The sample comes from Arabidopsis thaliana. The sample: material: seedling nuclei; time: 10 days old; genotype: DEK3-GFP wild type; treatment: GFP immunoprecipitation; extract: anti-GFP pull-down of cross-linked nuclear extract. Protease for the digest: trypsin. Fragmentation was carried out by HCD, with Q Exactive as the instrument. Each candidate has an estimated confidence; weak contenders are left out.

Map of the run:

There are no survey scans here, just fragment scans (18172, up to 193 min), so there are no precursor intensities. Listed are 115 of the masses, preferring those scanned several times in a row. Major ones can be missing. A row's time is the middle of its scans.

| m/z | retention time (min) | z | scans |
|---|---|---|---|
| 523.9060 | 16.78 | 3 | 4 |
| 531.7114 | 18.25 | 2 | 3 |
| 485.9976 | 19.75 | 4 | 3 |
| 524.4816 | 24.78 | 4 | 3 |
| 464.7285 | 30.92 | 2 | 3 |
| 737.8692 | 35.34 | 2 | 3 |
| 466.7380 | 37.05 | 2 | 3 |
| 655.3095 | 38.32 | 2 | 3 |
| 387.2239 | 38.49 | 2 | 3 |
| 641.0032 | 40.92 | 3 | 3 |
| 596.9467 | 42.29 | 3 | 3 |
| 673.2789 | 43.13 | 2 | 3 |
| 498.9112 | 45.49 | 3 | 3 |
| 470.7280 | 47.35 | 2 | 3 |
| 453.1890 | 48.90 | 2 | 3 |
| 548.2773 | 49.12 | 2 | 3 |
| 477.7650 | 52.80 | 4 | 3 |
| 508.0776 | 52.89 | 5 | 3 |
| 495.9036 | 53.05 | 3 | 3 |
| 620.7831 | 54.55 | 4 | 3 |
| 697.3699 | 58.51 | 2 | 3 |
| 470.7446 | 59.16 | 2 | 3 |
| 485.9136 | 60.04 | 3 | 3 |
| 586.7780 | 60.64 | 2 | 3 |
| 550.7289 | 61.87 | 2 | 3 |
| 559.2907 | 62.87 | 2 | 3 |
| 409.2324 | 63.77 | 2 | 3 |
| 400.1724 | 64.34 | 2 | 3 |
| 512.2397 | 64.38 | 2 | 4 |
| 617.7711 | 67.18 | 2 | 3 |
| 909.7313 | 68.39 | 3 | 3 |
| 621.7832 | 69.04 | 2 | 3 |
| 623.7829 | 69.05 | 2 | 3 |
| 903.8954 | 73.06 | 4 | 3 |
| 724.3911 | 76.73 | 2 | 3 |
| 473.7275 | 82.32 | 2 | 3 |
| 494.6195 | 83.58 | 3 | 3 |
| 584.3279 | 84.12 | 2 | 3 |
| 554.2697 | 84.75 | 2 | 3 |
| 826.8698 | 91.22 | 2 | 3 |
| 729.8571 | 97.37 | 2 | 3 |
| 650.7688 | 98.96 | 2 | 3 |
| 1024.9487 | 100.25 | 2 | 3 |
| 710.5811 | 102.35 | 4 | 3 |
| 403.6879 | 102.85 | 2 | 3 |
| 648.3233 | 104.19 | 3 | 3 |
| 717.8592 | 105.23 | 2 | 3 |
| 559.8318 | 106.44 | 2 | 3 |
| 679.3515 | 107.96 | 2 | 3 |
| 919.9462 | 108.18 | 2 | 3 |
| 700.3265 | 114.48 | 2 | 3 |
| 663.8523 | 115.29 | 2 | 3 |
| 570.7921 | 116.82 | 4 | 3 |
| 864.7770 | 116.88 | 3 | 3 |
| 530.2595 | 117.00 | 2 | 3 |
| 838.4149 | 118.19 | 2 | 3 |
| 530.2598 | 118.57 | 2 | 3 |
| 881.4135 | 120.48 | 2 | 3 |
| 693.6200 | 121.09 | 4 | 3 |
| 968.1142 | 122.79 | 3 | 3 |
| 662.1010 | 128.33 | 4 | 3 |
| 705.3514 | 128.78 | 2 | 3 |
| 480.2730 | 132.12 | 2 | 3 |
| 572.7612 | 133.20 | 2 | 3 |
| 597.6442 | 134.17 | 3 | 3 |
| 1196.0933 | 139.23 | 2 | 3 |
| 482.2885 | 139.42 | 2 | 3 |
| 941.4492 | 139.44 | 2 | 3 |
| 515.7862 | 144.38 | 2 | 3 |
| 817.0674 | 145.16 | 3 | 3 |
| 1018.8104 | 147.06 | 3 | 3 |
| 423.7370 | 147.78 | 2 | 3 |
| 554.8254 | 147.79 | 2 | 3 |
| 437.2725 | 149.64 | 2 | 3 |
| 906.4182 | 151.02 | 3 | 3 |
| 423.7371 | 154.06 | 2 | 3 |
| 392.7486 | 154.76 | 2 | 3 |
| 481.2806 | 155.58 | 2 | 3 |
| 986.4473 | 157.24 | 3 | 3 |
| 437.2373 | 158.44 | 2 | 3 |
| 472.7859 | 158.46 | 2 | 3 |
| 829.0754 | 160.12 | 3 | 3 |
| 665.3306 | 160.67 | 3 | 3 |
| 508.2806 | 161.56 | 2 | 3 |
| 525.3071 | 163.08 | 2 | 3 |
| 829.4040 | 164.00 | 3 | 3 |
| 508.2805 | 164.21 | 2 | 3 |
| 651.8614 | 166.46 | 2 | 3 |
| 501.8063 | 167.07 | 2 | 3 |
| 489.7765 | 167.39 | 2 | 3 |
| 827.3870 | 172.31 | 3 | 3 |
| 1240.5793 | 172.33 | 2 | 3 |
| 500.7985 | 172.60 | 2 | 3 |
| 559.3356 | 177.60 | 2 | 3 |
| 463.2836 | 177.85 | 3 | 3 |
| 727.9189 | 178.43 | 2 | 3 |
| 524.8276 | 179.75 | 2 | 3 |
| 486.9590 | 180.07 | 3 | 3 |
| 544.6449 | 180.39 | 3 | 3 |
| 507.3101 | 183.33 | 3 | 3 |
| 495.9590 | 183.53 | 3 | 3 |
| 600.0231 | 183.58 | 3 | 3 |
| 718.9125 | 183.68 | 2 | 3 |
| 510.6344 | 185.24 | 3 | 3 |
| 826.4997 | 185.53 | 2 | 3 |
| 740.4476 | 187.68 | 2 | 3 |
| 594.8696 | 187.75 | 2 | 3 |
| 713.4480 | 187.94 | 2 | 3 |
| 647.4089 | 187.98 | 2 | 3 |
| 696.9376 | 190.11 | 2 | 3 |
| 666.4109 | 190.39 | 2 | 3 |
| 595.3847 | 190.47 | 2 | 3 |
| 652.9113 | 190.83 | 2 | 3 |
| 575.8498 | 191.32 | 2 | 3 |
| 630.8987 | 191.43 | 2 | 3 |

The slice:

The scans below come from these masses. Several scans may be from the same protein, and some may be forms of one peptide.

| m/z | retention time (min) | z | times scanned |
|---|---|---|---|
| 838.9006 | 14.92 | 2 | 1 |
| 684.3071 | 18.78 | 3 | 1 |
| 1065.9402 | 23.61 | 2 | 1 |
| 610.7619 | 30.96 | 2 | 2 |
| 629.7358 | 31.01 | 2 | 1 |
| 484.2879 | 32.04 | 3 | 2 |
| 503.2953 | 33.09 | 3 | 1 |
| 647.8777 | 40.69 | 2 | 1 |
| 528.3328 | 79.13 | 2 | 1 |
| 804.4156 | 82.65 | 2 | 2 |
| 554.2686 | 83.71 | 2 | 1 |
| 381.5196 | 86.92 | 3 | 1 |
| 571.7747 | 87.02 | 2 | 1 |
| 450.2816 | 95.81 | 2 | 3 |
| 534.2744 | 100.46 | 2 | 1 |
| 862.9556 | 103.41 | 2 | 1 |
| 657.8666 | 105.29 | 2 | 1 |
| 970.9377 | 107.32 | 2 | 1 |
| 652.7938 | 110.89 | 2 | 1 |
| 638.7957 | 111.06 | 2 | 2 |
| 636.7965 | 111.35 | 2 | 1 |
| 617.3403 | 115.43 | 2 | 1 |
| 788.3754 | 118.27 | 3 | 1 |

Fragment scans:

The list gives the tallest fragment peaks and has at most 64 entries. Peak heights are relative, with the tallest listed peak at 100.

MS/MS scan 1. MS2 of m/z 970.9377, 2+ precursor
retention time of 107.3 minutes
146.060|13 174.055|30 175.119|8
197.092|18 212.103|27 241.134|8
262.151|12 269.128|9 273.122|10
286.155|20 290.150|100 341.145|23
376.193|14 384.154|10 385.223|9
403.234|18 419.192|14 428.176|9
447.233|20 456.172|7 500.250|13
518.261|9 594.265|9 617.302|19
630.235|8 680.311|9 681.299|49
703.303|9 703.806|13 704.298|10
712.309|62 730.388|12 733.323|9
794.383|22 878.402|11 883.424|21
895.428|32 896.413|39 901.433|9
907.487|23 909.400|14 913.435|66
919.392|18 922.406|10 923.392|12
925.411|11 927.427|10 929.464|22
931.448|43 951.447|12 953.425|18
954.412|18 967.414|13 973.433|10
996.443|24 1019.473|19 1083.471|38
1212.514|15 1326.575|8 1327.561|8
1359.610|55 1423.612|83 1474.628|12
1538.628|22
Peaks accounted for:
mz,ion
175.119,y1 +R
262.151,y2 +S
376.193,y3 +N
447.233,y4 +A
594.265,y5 +M(ox)
681.299,y6 +S
794.383,y7 +I
909.400,y8 +D
996.443,y9 +S
1083.471,y10 +S
1212.514,y11 +E
1423.612,y13 +PN
712.309,y13(2+)
1538.628,y14 +D
290.150,b2 +VW(kyn)
403.234,b3 +L
518.261,b4 +D
617.302,y6-64
730.388,y7-64
1019.473,y10-64
1359.610,y13-64
680.311,y13-64(2+)
703.303,y13-18(2+)
385.223,b3-18
500.250,b4-18
927.427,b8-18
212.103,PN internal
341.145,PNE internal
419.192,W(kyn)LD internal
428.176,PNES internal
456.172,DPNE internal
630.235,PNESSD internal
703.806,y13-18(2+) 13C
Assignment: VW(kyn)LDPNESSDISM(ox)ANSR, very likely

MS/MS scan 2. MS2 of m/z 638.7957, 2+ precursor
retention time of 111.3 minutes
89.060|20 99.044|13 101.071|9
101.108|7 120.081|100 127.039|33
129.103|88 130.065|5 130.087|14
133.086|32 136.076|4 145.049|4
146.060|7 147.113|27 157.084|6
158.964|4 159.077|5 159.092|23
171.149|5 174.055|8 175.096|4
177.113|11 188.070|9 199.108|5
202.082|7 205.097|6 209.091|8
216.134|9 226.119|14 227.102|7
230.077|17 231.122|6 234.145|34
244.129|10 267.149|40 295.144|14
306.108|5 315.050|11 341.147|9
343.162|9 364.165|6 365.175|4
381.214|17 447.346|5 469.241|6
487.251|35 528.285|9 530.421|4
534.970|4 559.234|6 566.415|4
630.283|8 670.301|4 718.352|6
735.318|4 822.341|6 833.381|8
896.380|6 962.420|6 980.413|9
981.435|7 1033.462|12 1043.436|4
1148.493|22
Peaks accounted for:
mz,ion
147.113,y1 +K
234.145,y2 +S
381.214,y3 +F
528.285,y4 +F
718.352,y5 +W(kyn)
833.381,y6 +D
962.420,y7 +E
1033.462,y8 +A
1148.493,y9 +D
244.129,b2 +KD
559.234,b5 +AED
896.380,b7 +W(kyn)F
1043.436,b8 +F
129.103,y1-18
130.087,y1-17
226.119,b2-18
227.102,b2-17
101.108,a1
216.134,a2
630.283,prec-17(2+)
267.149,FF-28 internal
295.144,FF internal
306.108,DW(kyn) internal
120.081,imm. F
159.092,imm. W
Assignment: KDAEDW(kyn)FFSK, very likely

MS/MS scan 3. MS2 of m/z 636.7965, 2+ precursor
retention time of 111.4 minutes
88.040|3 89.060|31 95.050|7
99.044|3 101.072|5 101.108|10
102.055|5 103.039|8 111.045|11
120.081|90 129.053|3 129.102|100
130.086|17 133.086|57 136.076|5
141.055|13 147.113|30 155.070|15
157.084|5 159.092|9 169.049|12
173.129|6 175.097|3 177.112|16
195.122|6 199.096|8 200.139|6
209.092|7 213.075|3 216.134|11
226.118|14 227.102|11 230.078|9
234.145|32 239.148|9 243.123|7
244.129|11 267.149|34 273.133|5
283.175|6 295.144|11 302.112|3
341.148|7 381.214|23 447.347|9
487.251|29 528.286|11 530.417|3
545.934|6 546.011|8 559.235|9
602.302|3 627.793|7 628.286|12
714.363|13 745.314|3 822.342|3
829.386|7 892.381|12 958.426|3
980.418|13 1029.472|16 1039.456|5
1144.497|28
Compared with scan 2, this peptide measures about 4.00 Da lighter. Shared peaks include that scan's b2, b5, y1, y2, y3 and y4. Moved by the same mass: that scan's b7 to 892.381, b8 to 1039.456, y5 to 714.363, y6 to 829.386, y7 to 958.426.
Peaks accounted for:
mz,ion
147.113,y1 +K
234.145,y2 +S
381.214,y3 +F
528.286,y4 +F
714.363,y5 +W
829.386,y6 +D
958.426,y7 +E
1029.472,y8 +A
1144.497,y9 +D
244.129,b2 +KD
559.235,b5 +AED
745.314,b6 +W
892.381,b7 +F
1039.456,b8 +F
129.102,y1-18
130.086,y1-17
226.118,b2-18
227.102,b2-17
101.108,a1
216.134,a2
627.793,prec-18(2+)
628.286,prec-17(2+)
267.149,FF-28 internal
295.144,FF internal
302.112,DW internal
88.040,imm. D
102.055,imm. E
120.081,imm. F
159.092,imm. W
Assignment: KDAEDWFFSK, near certain

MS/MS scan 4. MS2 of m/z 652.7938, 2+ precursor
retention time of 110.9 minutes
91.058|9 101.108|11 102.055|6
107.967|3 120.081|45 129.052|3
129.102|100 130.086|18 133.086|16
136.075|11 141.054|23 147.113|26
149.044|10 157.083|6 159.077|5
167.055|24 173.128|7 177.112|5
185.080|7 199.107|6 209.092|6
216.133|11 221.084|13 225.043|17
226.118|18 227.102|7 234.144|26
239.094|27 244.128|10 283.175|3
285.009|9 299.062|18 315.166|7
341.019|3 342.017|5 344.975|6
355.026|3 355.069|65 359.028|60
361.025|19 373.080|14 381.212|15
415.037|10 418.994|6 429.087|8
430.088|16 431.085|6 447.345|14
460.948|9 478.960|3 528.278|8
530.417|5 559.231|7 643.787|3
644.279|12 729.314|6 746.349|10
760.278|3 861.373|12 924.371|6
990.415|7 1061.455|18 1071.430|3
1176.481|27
Relative to scan 3, this peptide measures about 31.99 Da heavier. The peaks in common include that scan's b2, b5, y1, y2, y3 and y4. Moved by the same mass: scan 3's b7 to 924.371, b8 to 1071.430, y5 to 746.349, y6 to 861.373, y7 to 990.415.
Peaks accounted for:
mz,ion
147.113,y1 +K
234.144,y2 +S
381.212,y3 +F
528.278,y4 +F
746.349,y5 +W(diox)
861.373,y6 +D
990.415,y7 +E
1061.455,y8 +A
1176.481,y9 +D
244.128,b2 +KD
315.166,b3 +A
559.231,b5 +ED
924.371,b7 +W(diox)F
1071.430,b8 +F
129.102,y1-18
130.086,y1-17
729.314,y5-17
226.118,b2-18
227.102,b2-17
760.278,b6-17
101.108,a1
216.133,a2
643.787,prec-18(2+)
644.279,prec-17(2+)
102.055,imm. E
120.081,imm. F
Assignment: KDAEDW(diox)FFSK, very likely

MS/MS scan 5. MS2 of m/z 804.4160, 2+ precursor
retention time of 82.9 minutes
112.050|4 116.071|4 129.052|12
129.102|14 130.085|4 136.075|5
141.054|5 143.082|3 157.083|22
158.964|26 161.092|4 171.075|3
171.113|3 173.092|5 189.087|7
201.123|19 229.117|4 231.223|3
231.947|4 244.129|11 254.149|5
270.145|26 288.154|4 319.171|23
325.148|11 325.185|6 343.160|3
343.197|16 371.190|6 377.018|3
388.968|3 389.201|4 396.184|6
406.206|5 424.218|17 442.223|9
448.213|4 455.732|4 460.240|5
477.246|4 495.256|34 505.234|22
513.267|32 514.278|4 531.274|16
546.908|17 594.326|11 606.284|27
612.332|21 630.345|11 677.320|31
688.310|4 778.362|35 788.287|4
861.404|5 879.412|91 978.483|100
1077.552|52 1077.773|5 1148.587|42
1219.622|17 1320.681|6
Peaks accounted for:
mz,ion
319.171,y3 +GSR
448.213,y4 +E
505.234,y5 +G
606.284,y6 +T
677.320,y7 +A
778.362,y8 +T
879.412,y9 +T
978.483,y10 +V
1077.552,y11 +V
1148.587,y12 +A
1219.622,y13 +A
1320.681,y14 +T
189.087,b2 +ST
288.154,b3 +V
389.201,b4 +T
460.240,b5 +A
531.274,b6 +A
630.345,b7 +V
861.404,y9-18
171.075,b2-18
270.145,b3-18
371.190,b4-18
442.223,b5-18
513.267,b6-18
612.332,b7-18
161.092,a2
143.082,AA internal
171.113,AV internal
173.092,TA internal
201.123,TV internal
244.129,TAA internal
343.197,VTAA internal
Assignment: STVTAAVVTTATGEGSR, near certain

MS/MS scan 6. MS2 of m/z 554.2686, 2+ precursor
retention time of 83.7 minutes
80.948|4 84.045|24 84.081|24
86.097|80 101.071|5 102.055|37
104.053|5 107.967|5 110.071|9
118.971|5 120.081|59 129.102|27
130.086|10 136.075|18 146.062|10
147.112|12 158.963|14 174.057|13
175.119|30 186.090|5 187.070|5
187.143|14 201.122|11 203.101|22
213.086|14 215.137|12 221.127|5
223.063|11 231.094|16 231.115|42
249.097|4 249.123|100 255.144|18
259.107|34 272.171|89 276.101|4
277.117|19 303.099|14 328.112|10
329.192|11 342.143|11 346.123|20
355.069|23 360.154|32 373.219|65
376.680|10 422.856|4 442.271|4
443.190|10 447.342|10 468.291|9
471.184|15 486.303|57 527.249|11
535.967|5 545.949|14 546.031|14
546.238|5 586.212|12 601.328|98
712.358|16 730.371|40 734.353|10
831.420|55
Peaks accounted for:
mz,ion
175.119,y1 +R
272.171,y2 +P
373.219,y3 +T
486.303,y4 +L
601.328,y5 +D
730.371,y6 +E
831.420,y7 +T
277.117,b2 +EF
255.144,y2-17
468.291,y4-18
712.358,y6-18
259.107,b2-18
360.154,b3-18
102.055,a1
249.123,a2
187.143,LT-28 internal
215.137,LT internal
328.112,TED-18 internal
346.123,TED internal
84.045,imm. E-18
86.097,imm. L/I
120.081,imm. F
Assignment: EFTEDLTPR, near certain

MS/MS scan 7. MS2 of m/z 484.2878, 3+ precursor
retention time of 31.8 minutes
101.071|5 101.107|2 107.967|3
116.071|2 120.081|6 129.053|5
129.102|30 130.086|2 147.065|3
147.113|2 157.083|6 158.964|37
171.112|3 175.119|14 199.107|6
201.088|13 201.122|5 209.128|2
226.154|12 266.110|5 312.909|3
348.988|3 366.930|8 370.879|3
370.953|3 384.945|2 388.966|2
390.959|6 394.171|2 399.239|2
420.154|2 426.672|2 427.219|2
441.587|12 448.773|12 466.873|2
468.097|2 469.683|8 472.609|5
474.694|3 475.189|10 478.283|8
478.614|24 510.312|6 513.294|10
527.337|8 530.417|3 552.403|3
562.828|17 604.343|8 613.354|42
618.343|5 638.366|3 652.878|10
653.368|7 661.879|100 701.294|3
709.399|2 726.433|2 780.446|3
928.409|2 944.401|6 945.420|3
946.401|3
Peaks accounted for:
mz,ion
175.119,y1 +R
527.337,y4 +PVR
726.433,y6 +AQ
399.239,y7(2+) +A
448.773,y8(2+) +V
513.294,y9(2+) +E
562.828,y10(2+) +V
613.354,y11(2+) +T
661.879,y12(2+) +P
441.587,y12(3+)
226.154,b2 +KP
510.312,y4-17
638.366,y5-17
780.446,y7-17
604.343,y11-18(2+)
652.878,y12-18(2+)
653.368,y12-17(2+)
209.128,b2-17
101.107,a1
478.283,prec-18(3+)
478.614,prec-17(3+)
171.112,VA internal
199.107,PT internal
201.122,TV internal
427.219,PTVE internal
101.071,imm. Q
Assignment: KPTVEVAAQPVRR, near certain

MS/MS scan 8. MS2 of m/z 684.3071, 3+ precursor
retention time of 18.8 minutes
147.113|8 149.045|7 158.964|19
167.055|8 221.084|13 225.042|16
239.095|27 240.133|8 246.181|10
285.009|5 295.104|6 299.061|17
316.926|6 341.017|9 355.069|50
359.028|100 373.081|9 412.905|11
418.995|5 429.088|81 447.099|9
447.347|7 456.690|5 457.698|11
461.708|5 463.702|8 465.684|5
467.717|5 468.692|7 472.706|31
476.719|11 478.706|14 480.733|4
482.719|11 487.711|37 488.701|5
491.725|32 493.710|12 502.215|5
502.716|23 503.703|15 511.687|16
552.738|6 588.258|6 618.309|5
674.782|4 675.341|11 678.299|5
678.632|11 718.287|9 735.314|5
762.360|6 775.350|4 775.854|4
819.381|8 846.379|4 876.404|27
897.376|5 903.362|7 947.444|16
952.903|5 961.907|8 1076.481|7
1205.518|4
Peaks accounted for:
mz,ion
147.113,y1 +K
246.181,y2 +V
618.309,y6
762.360,y8 +SG
819.381,y9 +G
876.404,y10 +G
947.444,y11 +A
1076.481,y12 +E
1205.518,y13 +E
775.350,y16(2+) +SEK
897.376,y18(2+) +ED
961.907,y19(2+) +E
502.215,b4
718.287,b6 +SE
846.379,b7 +K
552.738,b9(2+) +EE
588.258,b10(2+) +A
903.362,b18(2+)
952.903,b19(2+) +V
240.133,b2-18
678.299,prec-18(3+)
678.632,prec-17(3+)
775.854,y16(2+) 13C
Assignment: KEEDSEKEEAGGSGGGEEVK, near certain

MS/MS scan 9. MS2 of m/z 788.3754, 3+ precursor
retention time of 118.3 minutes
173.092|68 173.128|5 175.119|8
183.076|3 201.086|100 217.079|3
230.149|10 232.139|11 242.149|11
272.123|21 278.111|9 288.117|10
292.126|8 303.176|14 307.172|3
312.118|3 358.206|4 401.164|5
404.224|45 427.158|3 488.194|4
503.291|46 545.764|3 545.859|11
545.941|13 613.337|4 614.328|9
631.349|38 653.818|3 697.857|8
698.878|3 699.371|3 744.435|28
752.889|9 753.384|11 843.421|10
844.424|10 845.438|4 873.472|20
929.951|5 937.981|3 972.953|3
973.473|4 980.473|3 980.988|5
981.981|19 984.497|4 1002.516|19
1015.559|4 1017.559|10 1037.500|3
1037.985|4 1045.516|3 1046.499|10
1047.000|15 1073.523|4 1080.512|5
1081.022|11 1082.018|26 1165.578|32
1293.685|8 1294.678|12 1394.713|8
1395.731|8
Peaks accounted for:
mz,ion
175.119,y1 +R
232.139,y2 +G
303.176,y3 +A
404.224,y4 +T
503.291,y5 +V
631.349,y6 +Q
744.435,y7 +L
873.472,y8 +E
1002.516,y9 +E
1165.578,y10 +Y
1293.685,y11 +K
1394.713,y12 +T
697.857,y12(2+)
843.421,y14(2+) +YQ
981.981,y16(2+) +SW(kyn)
1046.499,y17(2+) +E
1082.018,y18(2+) +A
201.086,b2 +AE
272.123,b3 +A
401.164,b4 +E
488.194,b5 +S
613.337,y6-18
614.328,y6-17
307.172,y6-18(2+)
984.497,y9-18
752.889,y13-18(2+)
753.384,y13-17(2+)
929.951,y15-17(2+)
973.473,y16-17(2+)
1037.500,y17-18(2+)
1037.985,y17-17(2+)
183.076,b2-18
173.092,a2
217.079,ES internal
230.149,TK internal
242.149,LQ internal
278.111,SW(kyn) internal
288.117,AES internal
292.126,YQ internal
358.206,QTK internal
1047.000,y17(2+) 13C
1294.678,y11 13C
Assignment: AEAESW(kyn)YQTKYEELQVTAGR, very likely

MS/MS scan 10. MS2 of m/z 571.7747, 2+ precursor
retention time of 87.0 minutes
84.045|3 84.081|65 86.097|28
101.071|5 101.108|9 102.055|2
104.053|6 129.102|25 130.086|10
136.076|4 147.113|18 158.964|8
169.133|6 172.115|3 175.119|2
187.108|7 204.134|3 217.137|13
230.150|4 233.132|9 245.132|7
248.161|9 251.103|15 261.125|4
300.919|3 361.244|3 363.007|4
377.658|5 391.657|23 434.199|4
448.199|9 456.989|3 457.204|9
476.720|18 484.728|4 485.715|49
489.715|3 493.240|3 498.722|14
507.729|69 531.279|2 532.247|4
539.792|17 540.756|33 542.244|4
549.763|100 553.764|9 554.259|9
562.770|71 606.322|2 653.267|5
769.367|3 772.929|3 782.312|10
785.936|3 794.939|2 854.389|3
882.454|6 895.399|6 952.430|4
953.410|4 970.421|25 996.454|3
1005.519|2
Peaks accounted for:
mz,ion
147.113,y1 +K
248.161,y2 +T
361.244,y3 +L
245.132,b2 +MI
653.267,b5 +IQE(ca)
782.312,b6 +E
895.399,b7 +L
996.454,b8 +T
129.102,y1-18
130.086,y1-17
230.150,y2-18
217.137,a2
562.770,prec-18(2+)
84.045,imm. E-18
84.081,imm. K-17
86.097,imm. L/I
101.071,imm. Q
101.108,imm. K
102.055,imm. E
104.053,imm. M
Assignment: MIIQEELTK and a calcium ion in place of two protons (+37.947 Da), position not fixed by the fragments, toss-up

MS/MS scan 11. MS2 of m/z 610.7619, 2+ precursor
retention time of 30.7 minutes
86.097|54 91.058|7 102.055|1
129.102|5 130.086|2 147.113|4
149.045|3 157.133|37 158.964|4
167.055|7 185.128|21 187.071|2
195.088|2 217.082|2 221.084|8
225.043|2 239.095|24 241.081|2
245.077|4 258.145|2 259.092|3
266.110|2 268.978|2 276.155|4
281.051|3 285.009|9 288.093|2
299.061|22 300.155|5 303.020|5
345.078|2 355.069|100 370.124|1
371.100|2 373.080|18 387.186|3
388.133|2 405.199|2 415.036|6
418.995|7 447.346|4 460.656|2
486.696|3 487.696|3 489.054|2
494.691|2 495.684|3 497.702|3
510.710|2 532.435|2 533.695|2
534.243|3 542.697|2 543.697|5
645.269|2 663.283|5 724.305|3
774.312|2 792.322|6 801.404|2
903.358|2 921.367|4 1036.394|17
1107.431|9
Peaks accounted for:
mz,ion
147.113,y1 +K
276.155,y2 +E
405.199,y3 +E
534.243,y4 +E
663.283,y5 +E
792.322,y6 +E
921.367,y7 +E
1036.394,y8 +D
1107.431,y9 +A
185.128,b2 +LA
300.155,b3 +D
129.102,y1-18
130.086,y1-17
258.145,y2-18
387.186,y3-18
645.269,y5-18
774.312,y6-18
903.358,y7-18
157.133,a2
370.124,EEE-18 internal
388.133,EEE internal
86.097,imm. L/I
102.055,imm. E
Assignment: LADEEEEEEK, near certain

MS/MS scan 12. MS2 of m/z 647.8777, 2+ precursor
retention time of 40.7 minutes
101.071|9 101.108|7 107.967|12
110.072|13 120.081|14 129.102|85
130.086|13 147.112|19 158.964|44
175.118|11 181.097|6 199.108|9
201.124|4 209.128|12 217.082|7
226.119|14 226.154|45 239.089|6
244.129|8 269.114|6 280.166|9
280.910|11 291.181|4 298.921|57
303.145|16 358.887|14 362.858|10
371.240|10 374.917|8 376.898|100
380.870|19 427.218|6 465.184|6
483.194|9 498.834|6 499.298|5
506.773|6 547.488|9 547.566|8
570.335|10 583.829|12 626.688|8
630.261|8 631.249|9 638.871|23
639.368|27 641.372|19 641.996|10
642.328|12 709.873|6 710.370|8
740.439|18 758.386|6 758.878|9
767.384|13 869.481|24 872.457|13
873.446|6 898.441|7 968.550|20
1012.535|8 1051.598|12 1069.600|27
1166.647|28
Against scan 7, this peptide measures about 156.10 Da lighter. Recurring here: that scan's b2 and y1. Moved by the same mass, divided by the ion's charge: that scan's y4 to 371.240 (y3 here), y6 to 570.335 (y5 here), y12(2+) to 583.829 (y11(2+) here).
Peaks accounted for:
mz,ion
175.118,y1 +R
371.240,y3 +PV
499.298,y4 +Q
570.335,y5 +A
641.372,y6 +A
740.439,y7 +V
869.481,y8 +E
968.550,y9 +V
1069.600,y10 +T
1166.647,y11 +P
583.829,y11(2+)
226.154,b2 +KP
209.128,b2-17
101.108,a1
638.871,prec-18(2+)
639.368,prec-17(2+)
427.218,PTVE internal
101.071,imm. Q
Assignment: KPTVEVAAQPVR, near certain

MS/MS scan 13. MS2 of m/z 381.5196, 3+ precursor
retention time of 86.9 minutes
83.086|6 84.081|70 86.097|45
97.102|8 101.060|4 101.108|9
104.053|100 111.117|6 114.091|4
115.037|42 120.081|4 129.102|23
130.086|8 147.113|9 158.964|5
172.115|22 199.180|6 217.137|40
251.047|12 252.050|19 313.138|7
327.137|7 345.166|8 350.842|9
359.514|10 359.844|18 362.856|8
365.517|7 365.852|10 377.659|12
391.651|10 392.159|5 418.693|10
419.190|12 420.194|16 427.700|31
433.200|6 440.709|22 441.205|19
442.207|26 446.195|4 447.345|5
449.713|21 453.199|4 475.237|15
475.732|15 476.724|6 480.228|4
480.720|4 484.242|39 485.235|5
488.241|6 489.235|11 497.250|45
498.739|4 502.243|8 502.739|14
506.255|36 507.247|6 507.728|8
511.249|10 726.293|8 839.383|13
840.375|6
Peaks accounted for: none
Assignment: no peptide assigned

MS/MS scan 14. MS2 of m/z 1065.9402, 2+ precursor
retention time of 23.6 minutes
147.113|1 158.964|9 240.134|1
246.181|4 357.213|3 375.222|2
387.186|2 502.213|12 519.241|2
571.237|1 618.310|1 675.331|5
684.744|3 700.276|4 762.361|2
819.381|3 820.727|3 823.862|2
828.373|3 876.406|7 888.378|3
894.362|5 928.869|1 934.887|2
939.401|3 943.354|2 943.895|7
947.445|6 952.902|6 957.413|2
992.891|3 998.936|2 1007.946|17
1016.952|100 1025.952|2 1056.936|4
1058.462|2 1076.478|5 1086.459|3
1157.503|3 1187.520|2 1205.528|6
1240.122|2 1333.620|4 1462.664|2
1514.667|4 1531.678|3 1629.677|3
Relative to scan 8, the neutral mass is about 79.97 Da heavier. Shared peaks include scan 8's y2, y6, y8, y9, y10, y11, y12 and y13. Moved by the same mass, divided by the ion's charge: that scan's b18(2+) to 943.354, b19(2+) to 992.891.
Peaks accounted for:
mz,ion
147.113,y1 +K
246.181,y2 +V
375.222,y3 +E
618.310,y6 +GGE
675.331,y7 +G
762.361,y8 +S
819.381,y9 +G
876.406,y10 +G
947.445,y11 +A
1076.478,y12 +E
1205.528,y13 +E
1333.620,y14 +K
1462.664,y15 +E
1629.677,y16 +S(ph)
387.186,b3 +KEE
502.213,b4 +D
943.354,b18(2+)
992.891,b19(2+) +V
357.213,y3-18
1058.462,y12-18
1187.520,y13-18
1531.678,y16-98
823.862,y17-98(2+)
888.378,y18-98(2+)
952.902,y19-98(2+)
240.134,b2-18
571.237,b5-98
700.276,b6-98
828.373,b7-98
957.413,b8-98
1086.459,b9-98
1157.503,b10-98
894.362,b18-98(2+)
943.895,b19-98(2+)
1016.952,prec-98(2+)
1056.936,prec-18(2+)
Assignment: KEEDS(ph)EKEEAGGSGGGEEVK, near certain

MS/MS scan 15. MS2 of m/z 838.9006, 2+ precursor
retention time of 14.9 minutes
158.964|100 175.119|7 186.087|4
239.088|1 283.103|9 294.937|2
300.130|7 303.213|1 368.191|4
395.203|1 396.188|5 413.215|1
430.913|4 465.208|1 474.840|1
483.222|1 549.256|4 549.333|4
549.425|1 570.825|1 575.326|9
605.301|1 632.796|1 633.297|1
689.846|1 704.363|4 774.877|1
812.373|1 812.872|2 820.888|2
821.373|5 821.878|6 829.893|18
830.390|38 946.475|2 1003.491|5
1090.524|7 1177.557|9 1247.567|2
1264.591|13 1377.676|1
Peaks accounted for:
mz,ion
175.119,y1 +R
303.213,y2 +K
575.326,y5 +GSQ
704.363,y6 +E
946.475,y8 +NQ
1003.491,y9 +G
1090.524,y10 +S
1177.557,y11 +S
1264.591,y12 +S
632.796,y12(2+)
1377.676,y13 +L
774.877,y15(2+) +GN
186.087,b2 +QG
300.130,b3 +N
413.215,b4 +L
1247.567,y12-17
283.103,b3-17
395.203,b4-18
396.188,b4-17
483.222,b5-17
829.893,prec-18(2+)
830.390,prec-17(2+)
633.297,y12(2+) 13C
Assignment: QGNLSSSGNQEGSQKR, near certain

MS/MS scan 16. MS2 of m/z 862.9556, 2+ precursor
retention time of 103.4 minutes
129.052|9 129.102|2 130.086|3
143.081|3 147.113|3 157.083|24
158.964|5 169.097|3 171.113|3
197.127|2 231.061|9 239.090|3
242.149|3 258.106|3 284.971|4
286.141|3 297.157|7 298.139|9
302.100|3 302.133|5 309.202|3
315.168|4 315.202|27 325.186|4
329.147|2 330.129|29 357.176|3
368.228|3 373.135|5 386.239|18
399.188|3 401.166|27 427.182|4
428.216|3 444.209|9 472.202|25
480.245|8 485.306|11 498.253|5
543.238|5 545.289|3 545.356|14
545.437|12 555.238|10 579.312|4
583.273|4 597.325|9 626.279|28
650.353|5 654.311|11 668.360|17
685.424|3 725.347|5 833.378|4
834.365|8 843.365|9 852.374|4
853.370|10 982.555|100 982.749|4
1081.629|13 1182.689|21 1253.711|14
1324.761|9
Peaks accounted for:
mz,ion
147.113,y1 +K
315.202,y3 +PA
386.239,y4 +A
485.306,y5 +V
685.424,y7 +TV
982.555,y10 +PAE
1081.629,y11 +V
1253.711,y13 +AT
231.061,b2 +DD
330.129,b3 +V
401.166,b4 +A
472.202,b5 +A
543.238,b6 +A
129.102,y1-18
130.086,y1-17
368.228,y4-18
626.279,b7-18
725.347,b8-18
302.133,a3
444.209,a5
143.081,AA internal
169.097,PA internal
171.113,VA internal
197.127,VP internal
242.149,VAA internal
286.141,DVA internal
298.139,PAE internal
315.168,AAAT internal
357.176,DVAA internal
399.188,PAET internal
498.253,PAETV internal
597.325,PAETVV internal
Assignment: DDVAAATVPAETVVAPAK, near certain

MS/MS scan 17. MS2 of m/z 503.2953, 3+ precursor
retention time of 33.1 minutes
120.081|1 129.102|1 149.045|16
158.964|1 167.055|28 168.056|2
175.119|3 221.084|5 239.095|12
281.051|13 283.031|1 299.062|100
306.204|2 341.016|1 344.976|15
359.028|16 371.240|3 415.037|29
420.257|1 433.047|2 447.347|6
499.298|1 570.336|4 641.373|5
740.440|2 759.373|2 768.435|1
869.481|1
Compared with scan 12, the neutral mass is about 213.12 Da heavier. The peaks in common include that scan's y1, y3, y4, y5, y6, y7 and y8.
Peaks accounted for:
mz,ion
175.119,y1 +R
371.240,y3 +PV
499.298,y4 +Q
570.336,y5 +A
641.373,y6 +A
740.440,y7 +V
869.481,y8 +E
768.435,b7
Assignment: GRKPTVEVAAQPVR, very likely

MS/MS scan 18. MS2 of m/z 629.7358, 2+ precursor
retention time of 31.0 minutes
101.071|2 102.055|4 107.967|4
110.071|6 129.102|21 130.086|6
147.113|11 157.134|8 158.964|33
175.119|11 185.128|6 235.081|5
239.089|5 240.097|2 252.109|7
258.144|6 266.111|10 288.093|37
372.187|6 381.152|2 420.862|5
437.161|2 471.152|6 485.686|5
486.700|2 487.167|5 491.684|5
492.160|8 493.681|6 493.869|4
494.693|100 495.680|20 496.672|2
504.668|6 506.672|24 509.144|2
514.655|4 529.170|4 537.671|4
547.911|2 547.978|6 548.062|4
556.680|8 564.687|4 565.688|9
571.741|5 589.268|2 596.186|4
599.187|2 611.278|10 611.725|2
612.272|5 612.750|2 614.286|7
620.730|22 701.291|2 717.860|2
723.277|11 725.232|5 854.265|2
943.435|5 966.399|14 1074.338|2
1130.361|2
Against scan 11, the neutral mass is about 37.95 Da heavier. Recurring here: scan 11's b2 and y1. Shifted by that mass: that scan's y8 to 1074.338.
Peaks accounted for:
mz,ion
147.113,y1 +K
1074.338,y8
537.671,y8(2+)
185.128,b2 +LA
596.186,b5 +DE(ca)E
725.232,b6 +E
854.265,b7 +E
129.102,y1-18
130.086,y1-17
258.144,y2-18
471.152,y7-18(2+)
564.687,y9-17(2+)
157.134,a2
620.730,prec-18(2+)
102.055,imm. E
Assignment: LADEEEEEEK + a calcium ion in place of two protons (+37.947 Da) (site open), toss-up

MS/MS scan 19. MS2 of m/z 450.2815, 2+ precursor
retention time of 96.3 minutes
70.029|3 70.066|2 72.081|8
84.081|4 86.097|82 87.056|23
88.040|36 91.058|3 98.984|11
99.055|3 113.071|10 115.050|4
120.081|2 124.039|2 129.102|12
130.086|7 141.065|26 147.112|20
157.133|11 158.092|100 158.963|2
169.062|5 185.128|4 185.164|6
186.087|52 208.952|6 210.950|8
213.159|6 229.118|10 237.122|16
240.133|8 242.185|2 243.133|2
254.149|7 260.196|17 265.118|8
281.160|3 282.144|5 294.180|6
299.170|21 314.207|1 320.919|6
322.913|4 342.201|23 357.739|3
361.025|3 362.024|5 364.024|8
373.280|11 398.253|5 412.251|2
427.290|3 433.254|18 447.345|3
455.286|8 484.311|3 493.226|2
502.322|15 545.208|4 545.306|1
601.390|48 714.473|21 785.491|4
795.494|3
Peaks accounted for:
mz,ion
147.112,y1 +K
260.196,y2 +L
373.280,y3 +I
502.322,y4 +E
601.390,y5 +V
714.473,y6 +I
357.739,y6(2+)
186.087,b2 +NA
299.170,b3 +I
129.102,y1-18
130.086,y1-17
242.185,y2-18
484.311,y4-18
169.062,b2-17
281.160,b3-18
282.144,b3-17
87.056,a1
158.092,a2
157.133,AI-28 internal
185.128,AI internal
185.164,IV-28 internal
213.159,IV internal
229.118,VE internal
243.133,EI internal
342.201,IVE internal
455.286,IVEI internal
72.081,imm. V
84.081,imm. K-17
86.097,imm. L/I
Assignment: NAIVEILK, near certain

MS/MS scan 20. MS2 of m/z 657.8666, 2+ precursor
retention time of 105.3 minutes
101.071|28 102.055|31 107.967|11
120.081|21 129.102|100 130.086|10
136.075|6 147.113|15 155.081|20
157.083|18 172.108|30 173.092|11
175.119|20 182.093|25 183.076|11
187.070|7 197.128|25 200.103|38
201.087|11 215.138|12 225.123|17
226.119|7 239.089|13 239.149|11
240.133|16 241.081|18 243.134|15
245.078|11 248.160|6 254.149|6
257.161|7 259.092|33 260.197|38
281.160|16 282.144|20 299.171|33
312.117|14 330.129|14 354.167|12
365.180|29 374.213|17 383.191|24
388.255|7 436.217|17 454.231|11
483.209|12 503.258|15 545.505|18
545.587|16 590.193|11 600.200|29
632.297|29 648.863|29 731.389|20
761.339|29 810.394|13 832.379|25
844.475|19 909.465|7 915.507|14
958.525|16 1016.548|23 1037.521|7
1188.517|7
Peaks accounted for:
mz,ion
260.197,y2 +KL
388.255,y3 +Q
731.389,y6 +DEV
844.475,y7 +I
915.507,y8 +A
200.103,b2 +QA
299.171,b3 +V
182.093,b2-18
183.076,b2-17
281.160,b3-18
282.144,b3-17
383.191,b4-17
454.231,b5-17
810.394,b8-18
909.465,b9-18
1037.521,b10-18
101.071,a1
172.108,a2
648.863,prec-18(2+)
102.055,imm. E
Assignment: QAVTAIDEVQKL, near certain

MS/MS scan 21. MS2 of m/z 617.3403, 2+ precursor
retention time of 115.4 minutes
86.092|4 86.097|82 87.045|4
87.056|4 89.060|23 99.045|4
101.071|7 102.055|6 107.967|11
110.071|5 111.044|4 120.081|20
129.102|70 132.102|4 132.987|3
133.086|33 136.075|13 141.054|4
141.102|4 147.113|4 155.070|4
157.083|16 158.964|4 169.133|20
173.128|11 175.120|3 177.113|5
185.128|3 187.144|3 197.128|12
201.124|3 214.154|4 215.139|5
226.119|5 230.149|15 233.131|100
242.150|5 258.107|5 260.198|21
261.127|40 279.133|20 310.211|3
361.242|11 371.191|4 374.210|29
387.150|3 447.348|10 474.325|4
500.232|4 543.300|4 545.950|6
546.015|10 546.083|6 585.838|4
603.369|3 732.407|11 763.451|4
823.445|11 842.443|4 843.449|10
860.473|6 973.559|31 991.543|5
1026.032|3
Peaks accounted for:
mz,ion
132.102,y1 +L
260.198,y2 +K
361.242,y3 +T
474.325,y4 +L
603.369,y5 +E
732.407,y6 +E
860.473,y7 +Q
973.559,y8 +I
261.127,b2 +M(ox)I
374.210,b3 +I
843.449,y7-17
197.128,b2-64
310.211,b3-64
233.131,a2
187.144,LT-28 internal
214.154,IQ-28 internal
215.139,LT internal
230.149,TK internal
242.150,IQ internal
258.107,QE internal
371.191,IQE internal
387.150,QEE internal
500.232,IQEE internal
86.097,imm. L/I
101.071,imm. Q
102.055,imm. E
Assignment: M(ox)IIQEELTKL, near certain

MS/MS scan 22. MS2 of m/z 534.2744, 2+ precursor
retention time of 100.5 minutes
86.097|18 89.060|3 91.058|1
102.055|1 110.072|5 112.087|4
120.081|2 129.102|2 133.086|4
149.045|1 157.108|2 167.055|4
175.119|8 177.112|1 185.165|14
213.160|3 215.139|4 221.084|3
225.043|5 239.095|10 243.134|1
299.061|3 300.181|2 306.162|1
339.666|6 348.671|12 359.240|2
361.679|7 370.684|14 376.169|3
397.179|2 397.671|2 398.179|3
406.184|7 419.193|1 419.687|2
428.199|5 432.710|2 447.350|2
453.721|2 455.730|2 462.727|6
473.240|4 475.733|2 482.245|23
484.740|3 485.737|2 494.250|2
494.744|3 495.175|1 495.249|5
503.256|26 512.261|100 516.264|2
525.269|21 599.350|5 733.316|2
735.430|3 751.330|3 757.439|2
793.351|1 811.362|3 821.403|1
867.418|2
Peaks accounted for:
mz,ion
175.119,y1 +R
359.240,y3 +LA
428.199,y7(2+)
484.740,y8(2+) +L
213.160,b2 +VL
495.175,b4 +D(ca)E
157.108,y1-18
419.193,y7-18(2+)
419.687,y7-17(2+)
475.733,y8-18(2+)
185.165,a2
525.269,prec-18(2+)
86.097,imm. L/I
102.055,imm. E
112.087,imm. R-17
Assignment: VLDELTLAR + a calcium ion in place of two protons (+37.947 Da) (site open), toss-up

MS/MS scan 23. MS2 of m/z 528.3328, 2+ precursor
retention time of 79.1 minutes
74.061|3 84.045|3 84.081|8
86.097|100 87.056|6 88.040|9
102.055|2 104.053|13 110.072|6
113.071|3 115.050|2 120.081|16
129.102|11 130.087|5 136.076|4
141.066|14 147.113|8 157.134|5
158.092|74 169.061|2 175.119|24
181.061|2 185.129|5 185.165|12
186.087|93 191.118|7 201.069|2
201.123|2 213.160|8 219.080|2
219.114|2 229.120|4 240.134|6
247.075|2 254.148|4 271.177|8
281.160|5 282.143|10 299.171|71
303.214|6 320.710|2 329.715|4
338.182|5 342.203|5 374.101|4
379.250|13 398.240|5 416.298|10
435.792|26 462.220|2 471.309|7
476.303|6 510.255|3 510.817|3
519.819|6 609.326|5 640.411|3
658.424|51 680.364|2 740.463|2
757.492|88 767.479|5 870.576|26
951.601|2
Relative to scan 19, this peptide measures about 156.10 Da heavier. The peaks in common include scan 19's b2 and b3. Moved by the same mass: scan 19's y1 to 303.214 (y2 here), y2 to 416.298 (y3 here), y4 to 658.424 (y5 here), y5 to 757.492 (y6 here), y6 to 870.576 (y7 here).
Peaks accounted for:
mz,ion
175.119,y1 +R
303.214,y2 +K
416.298,y3 +L
658.424,y5 +EI
329.715,y5(2+)
757.492,y6 +V
379.250,y6(2+)
870.576,y7 +I
435.792,y7(2+)
471.309,y8(2+) +A
186.087,b2 +NA
299.171,b3 +I
398.240,b4 +V
640.411,y5-18
320.710,y5-18(2+)
740.463,y6-17
169.061,b2-17
281.160,b3-18
282.143,b3-17
510.255,b5-17
87.056,a1
158.092,a2
271.177,a3
519.819,prec-17(2+)
157.134,AI-28 internal
185.129,AI internal
185.165,IV-28 internal
201.123,VE-28 internal
213.160,IV internal
229.120,VE internal
342.203,IVE internal
84.045,imm. E-18
84.081,imm. K-17
86.097,imm. L/I
102.055,imm. E
Assignment: NAIVEILKR, near certain

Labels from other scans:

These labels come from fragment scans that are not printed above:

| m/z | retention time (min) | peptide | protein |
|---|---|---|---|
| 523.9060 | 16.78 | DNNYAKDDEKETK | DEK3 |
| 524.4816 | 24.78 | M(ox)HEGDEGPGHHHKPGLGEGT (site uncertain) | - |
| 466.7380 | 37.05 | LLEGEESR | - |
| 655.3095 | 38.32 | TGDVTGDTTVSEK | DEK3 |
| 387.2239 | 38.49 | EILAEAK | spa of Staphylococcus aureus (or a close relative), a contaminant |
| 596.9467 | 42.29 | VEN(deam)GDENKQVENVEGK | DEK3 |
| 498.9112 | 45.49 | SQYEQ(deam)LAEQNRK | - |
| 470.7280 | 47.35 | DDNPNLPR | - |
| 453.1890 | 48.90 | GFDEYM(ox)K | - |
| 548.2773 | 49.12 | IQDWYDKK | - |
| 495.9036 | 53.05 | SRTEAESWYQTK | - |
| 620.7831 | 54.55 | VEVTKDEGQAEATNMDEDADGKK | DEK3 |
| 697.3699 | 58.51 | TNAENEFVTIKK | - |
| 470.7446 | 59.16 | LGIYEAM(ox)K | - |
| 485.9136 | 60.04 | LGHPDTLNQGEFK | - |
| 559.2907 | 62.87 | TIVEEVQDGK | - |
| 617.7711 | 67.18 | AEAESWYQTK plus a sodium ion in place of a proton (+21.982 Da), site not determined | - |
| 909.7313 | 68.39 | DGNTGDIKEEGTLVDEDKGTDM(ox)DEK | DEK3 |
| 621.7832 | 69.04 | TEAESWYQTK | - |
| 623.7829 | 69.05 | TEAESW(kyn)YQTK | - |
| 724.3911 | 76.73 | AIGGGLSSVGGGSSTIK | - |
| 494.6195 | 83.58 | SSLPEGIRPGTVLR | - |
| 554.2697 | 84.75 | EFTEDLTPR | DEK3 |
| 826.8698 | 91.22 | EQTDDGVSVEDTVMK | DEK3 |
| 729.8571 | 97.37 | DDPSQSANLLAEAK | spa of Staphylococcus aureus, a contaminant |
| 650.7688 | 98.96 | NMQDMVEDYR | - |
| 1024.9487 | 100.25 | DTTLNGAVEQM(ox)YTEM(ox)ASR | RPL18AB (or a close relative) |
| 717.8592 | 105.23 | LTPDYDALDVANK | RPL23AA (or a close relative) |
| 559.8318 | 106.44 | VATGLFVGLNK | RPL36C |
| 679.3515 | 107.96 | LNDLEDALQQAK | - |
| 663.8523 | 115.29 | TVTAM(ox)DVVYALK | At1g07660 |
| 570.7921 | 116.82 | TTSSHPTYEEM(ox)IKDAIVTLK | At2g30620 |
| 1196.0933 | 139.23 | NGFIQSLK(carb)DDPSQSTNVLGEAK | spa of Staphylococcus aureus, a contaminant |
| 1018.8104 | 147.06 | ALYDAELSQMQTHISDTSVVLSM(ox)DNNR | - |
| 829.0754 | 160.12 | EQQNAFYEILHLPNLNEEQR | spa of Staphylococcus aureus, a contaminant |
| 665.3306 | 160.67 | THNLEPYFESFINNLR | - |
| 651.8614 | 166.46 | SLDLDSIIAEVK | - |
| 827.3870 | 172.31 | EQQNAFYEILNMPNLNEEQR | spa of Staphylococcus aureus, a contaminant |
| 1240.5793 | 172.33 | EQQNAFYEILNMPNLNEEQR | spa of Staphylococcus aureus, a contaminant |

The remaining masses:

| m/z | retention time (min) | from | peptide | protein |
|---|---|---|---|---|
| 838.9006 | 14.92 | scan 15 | QGNLSSSGNQEGSQKR | - |
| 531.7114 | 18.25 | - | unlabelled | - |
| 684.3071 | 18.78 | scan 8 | KEEDSEKEEAGGSGGGEEVK | DEK3 |
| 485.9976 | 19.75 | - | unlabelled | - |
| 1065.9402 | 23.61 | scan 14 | KEEDS(ph)EKEEAGGSGGGEEVK | DEK3 |
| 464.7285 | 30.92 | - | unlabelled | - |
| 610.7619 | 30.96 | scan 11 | LADEEEEEEK | DEK3 |
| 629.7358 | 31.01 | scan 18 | LADEEEEEEK with a calcium ion in place of two protons (+37.947 Da) (unlocalised) (uncertain) | DEK3, if the peptide is right |
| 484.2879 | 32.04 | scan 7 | KPTVEVAAQPVRR | At1g48610 |
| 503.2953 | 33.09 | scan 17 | GRKPTVEVAAQPVR | At1g48610 |
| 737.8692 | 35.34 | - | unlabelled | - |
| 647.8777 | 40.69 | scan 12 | KPTVEVAAQPVR | At1g48610 |
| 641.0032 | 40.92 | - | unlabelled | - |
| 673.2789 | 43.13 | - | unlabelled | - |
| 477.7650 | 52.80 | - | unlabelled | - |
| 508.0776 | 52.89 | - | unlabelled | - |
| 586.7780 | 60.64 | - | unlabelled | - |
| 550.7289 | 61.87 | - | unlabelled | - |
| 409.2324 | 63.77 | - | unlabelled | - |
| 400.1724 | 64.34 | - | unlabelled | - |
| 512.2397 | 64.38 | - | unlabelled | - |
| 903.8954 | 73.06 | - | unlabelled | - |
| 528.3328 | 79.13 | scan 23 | NAIVEILKR | DEK3 |
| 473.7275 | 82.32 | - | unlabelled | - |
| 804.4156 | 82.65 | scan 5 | STVTAAVVTTATGEGSR | At1g48610 |
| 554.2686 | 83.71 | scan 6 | EFTEDLTPR | DEK3 |
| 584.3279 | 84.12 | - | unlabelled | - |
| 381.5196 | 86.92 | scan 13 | unlabelled | - |
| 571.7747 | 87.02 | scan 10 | MIIQEELTK and a calcium ion in place of two protons (+37.947 Da), position not fixed by the fragments (only a guess) | DEK3, if the peptide is right |
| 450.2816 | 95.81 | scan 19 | NAIVEILK | DEK3 |
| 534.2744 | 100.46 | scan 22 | VLDELTLAR + a calcium ion in place of two protons (+37.947 Da) (site open) (only a guess) | - |
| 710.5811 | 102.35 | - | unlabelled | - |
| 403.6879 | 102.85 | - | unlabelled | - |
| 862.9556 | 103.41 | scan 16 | DDVAAATVPAETVVAPAK | At1g48610 |
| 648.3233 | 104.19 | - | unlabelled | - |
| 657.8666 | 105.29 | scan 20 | QAVTAIDEVQKL | At1g48610 |
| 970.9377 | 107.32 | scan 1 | VW(kyn)LDPNESSDISM(ox)ANSR | RPL19A |
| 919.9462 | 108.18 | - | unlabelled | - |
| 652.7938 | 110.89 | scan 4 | KDAEDW(diox)FFSK | - |
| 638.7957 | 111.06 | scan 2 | KDAEDW(kyn)FFSK | - |
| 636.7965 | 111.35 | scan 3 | KDAEDWFFSK | - |
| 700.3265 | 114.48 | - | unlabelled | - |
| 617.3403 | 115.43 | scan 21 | M(ox)IIQEELTKL | DEK3 |
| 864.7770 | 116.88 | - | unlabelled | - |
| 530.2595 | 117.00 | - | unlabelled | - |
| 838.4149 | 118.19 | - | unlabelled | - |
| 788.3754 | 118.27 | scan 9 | AEAESW(kyn)YQTKYEELQVTAGR | - |
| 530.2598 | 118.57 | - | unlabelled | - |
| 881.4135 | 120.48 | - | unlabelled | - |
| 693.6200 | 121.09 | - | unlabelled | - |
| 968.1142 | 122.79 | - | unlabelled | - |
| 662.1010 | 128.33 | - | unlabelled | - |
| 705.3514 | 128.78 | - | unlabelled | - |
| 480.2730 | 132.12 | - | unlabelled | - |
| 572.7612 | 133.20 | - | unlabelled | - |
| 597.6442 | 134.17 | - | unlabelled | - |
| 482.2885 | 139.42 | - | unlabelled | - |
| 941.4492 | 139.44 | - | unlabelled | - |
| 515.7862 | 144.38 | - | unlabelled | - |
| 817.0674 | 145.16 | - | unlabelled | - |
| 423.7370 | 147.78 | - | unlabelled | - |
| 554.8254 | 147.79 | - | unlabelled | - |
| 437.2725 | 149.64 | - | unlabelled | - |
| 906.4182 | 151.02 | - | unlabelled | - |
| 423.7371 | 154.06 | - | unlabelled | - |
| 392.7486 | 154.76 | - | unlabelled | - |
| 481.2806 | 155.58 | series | probably an ethoxylated polymer, one of a series with steps of C2H4O | - |
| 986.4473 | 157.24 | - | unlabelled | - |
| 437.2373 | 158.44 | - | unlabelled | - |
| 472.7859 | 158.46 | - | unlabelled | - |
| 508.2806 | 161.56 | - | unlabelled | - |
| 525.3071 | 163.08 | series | probably an ethoxylated polymer, one of a series with steps of C2H4O | - |
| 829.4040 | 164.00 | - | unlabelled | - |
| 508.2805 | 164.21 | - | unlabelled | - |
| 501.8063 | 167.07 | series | probably an ethoxylated polymer, one of a series with steps of C2H4O | - |
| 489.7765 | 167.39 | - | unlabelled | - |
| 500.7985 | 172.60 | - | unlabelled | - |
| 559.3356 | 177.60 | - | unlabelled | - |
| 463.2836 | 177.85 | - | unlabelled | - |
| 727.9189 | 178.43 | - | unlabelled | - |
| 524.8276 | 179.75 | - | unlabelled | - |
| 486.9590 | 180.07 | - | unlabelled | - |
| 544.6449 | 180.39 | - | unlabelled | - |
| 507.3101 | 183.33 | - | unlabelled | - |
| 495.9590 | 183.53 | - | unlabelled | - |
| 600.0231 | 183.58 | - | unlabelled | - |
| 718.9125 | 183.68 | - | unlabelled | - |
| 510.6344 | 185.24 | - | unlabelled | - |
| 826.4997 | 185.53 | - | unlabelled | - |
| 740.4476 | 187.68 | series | probably an ethoxylated polymer, one of a series with steps of C2H4O | - |
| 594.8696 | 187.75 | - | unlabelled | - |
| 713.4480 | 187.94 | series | probably an ethoxylated polymer, one of a series with steps of C2H4O | - |
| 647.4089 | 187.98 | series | probably an ethoxylated polymer, one of a series with steps of C2H4O | - |
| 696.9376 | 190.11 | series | probably an ethoxylated polymer, one of a series with steps of C2H4O | - |
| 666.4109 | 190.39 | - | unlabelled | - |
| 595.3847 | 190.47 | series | probably an ethoxylated polymer, one of a series with steps of C2H4O | - |
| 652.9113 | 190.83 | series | probably an ethoxylated polymer, one of a series with steps of C2H4O | - |
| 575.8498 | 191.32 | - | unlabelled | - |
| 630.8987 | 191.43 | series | probably an ethoxylated polymer, one of a series with steps of C2H4O | - |

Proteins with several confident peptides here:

- Scans 5, 7, 12, 16, 17 and 20: 6 peptides of Putative DNA-binding protein At1g48610 (At1g48610, Q94AD1). These scans cover residues 102-118, 126-143, 146-160 and 197-208 of its 212 residues.
- Scans 6, 8, 11, 14, 19, 21 and 23: 6 peptides of DEK domain-containing chromatin-associated protein 3 (DEK3, Q9SUA1). These scans cover residues 684-692, 710-718 and 724-762 of its 763 residues. Scans 10 and 18 may belong here too.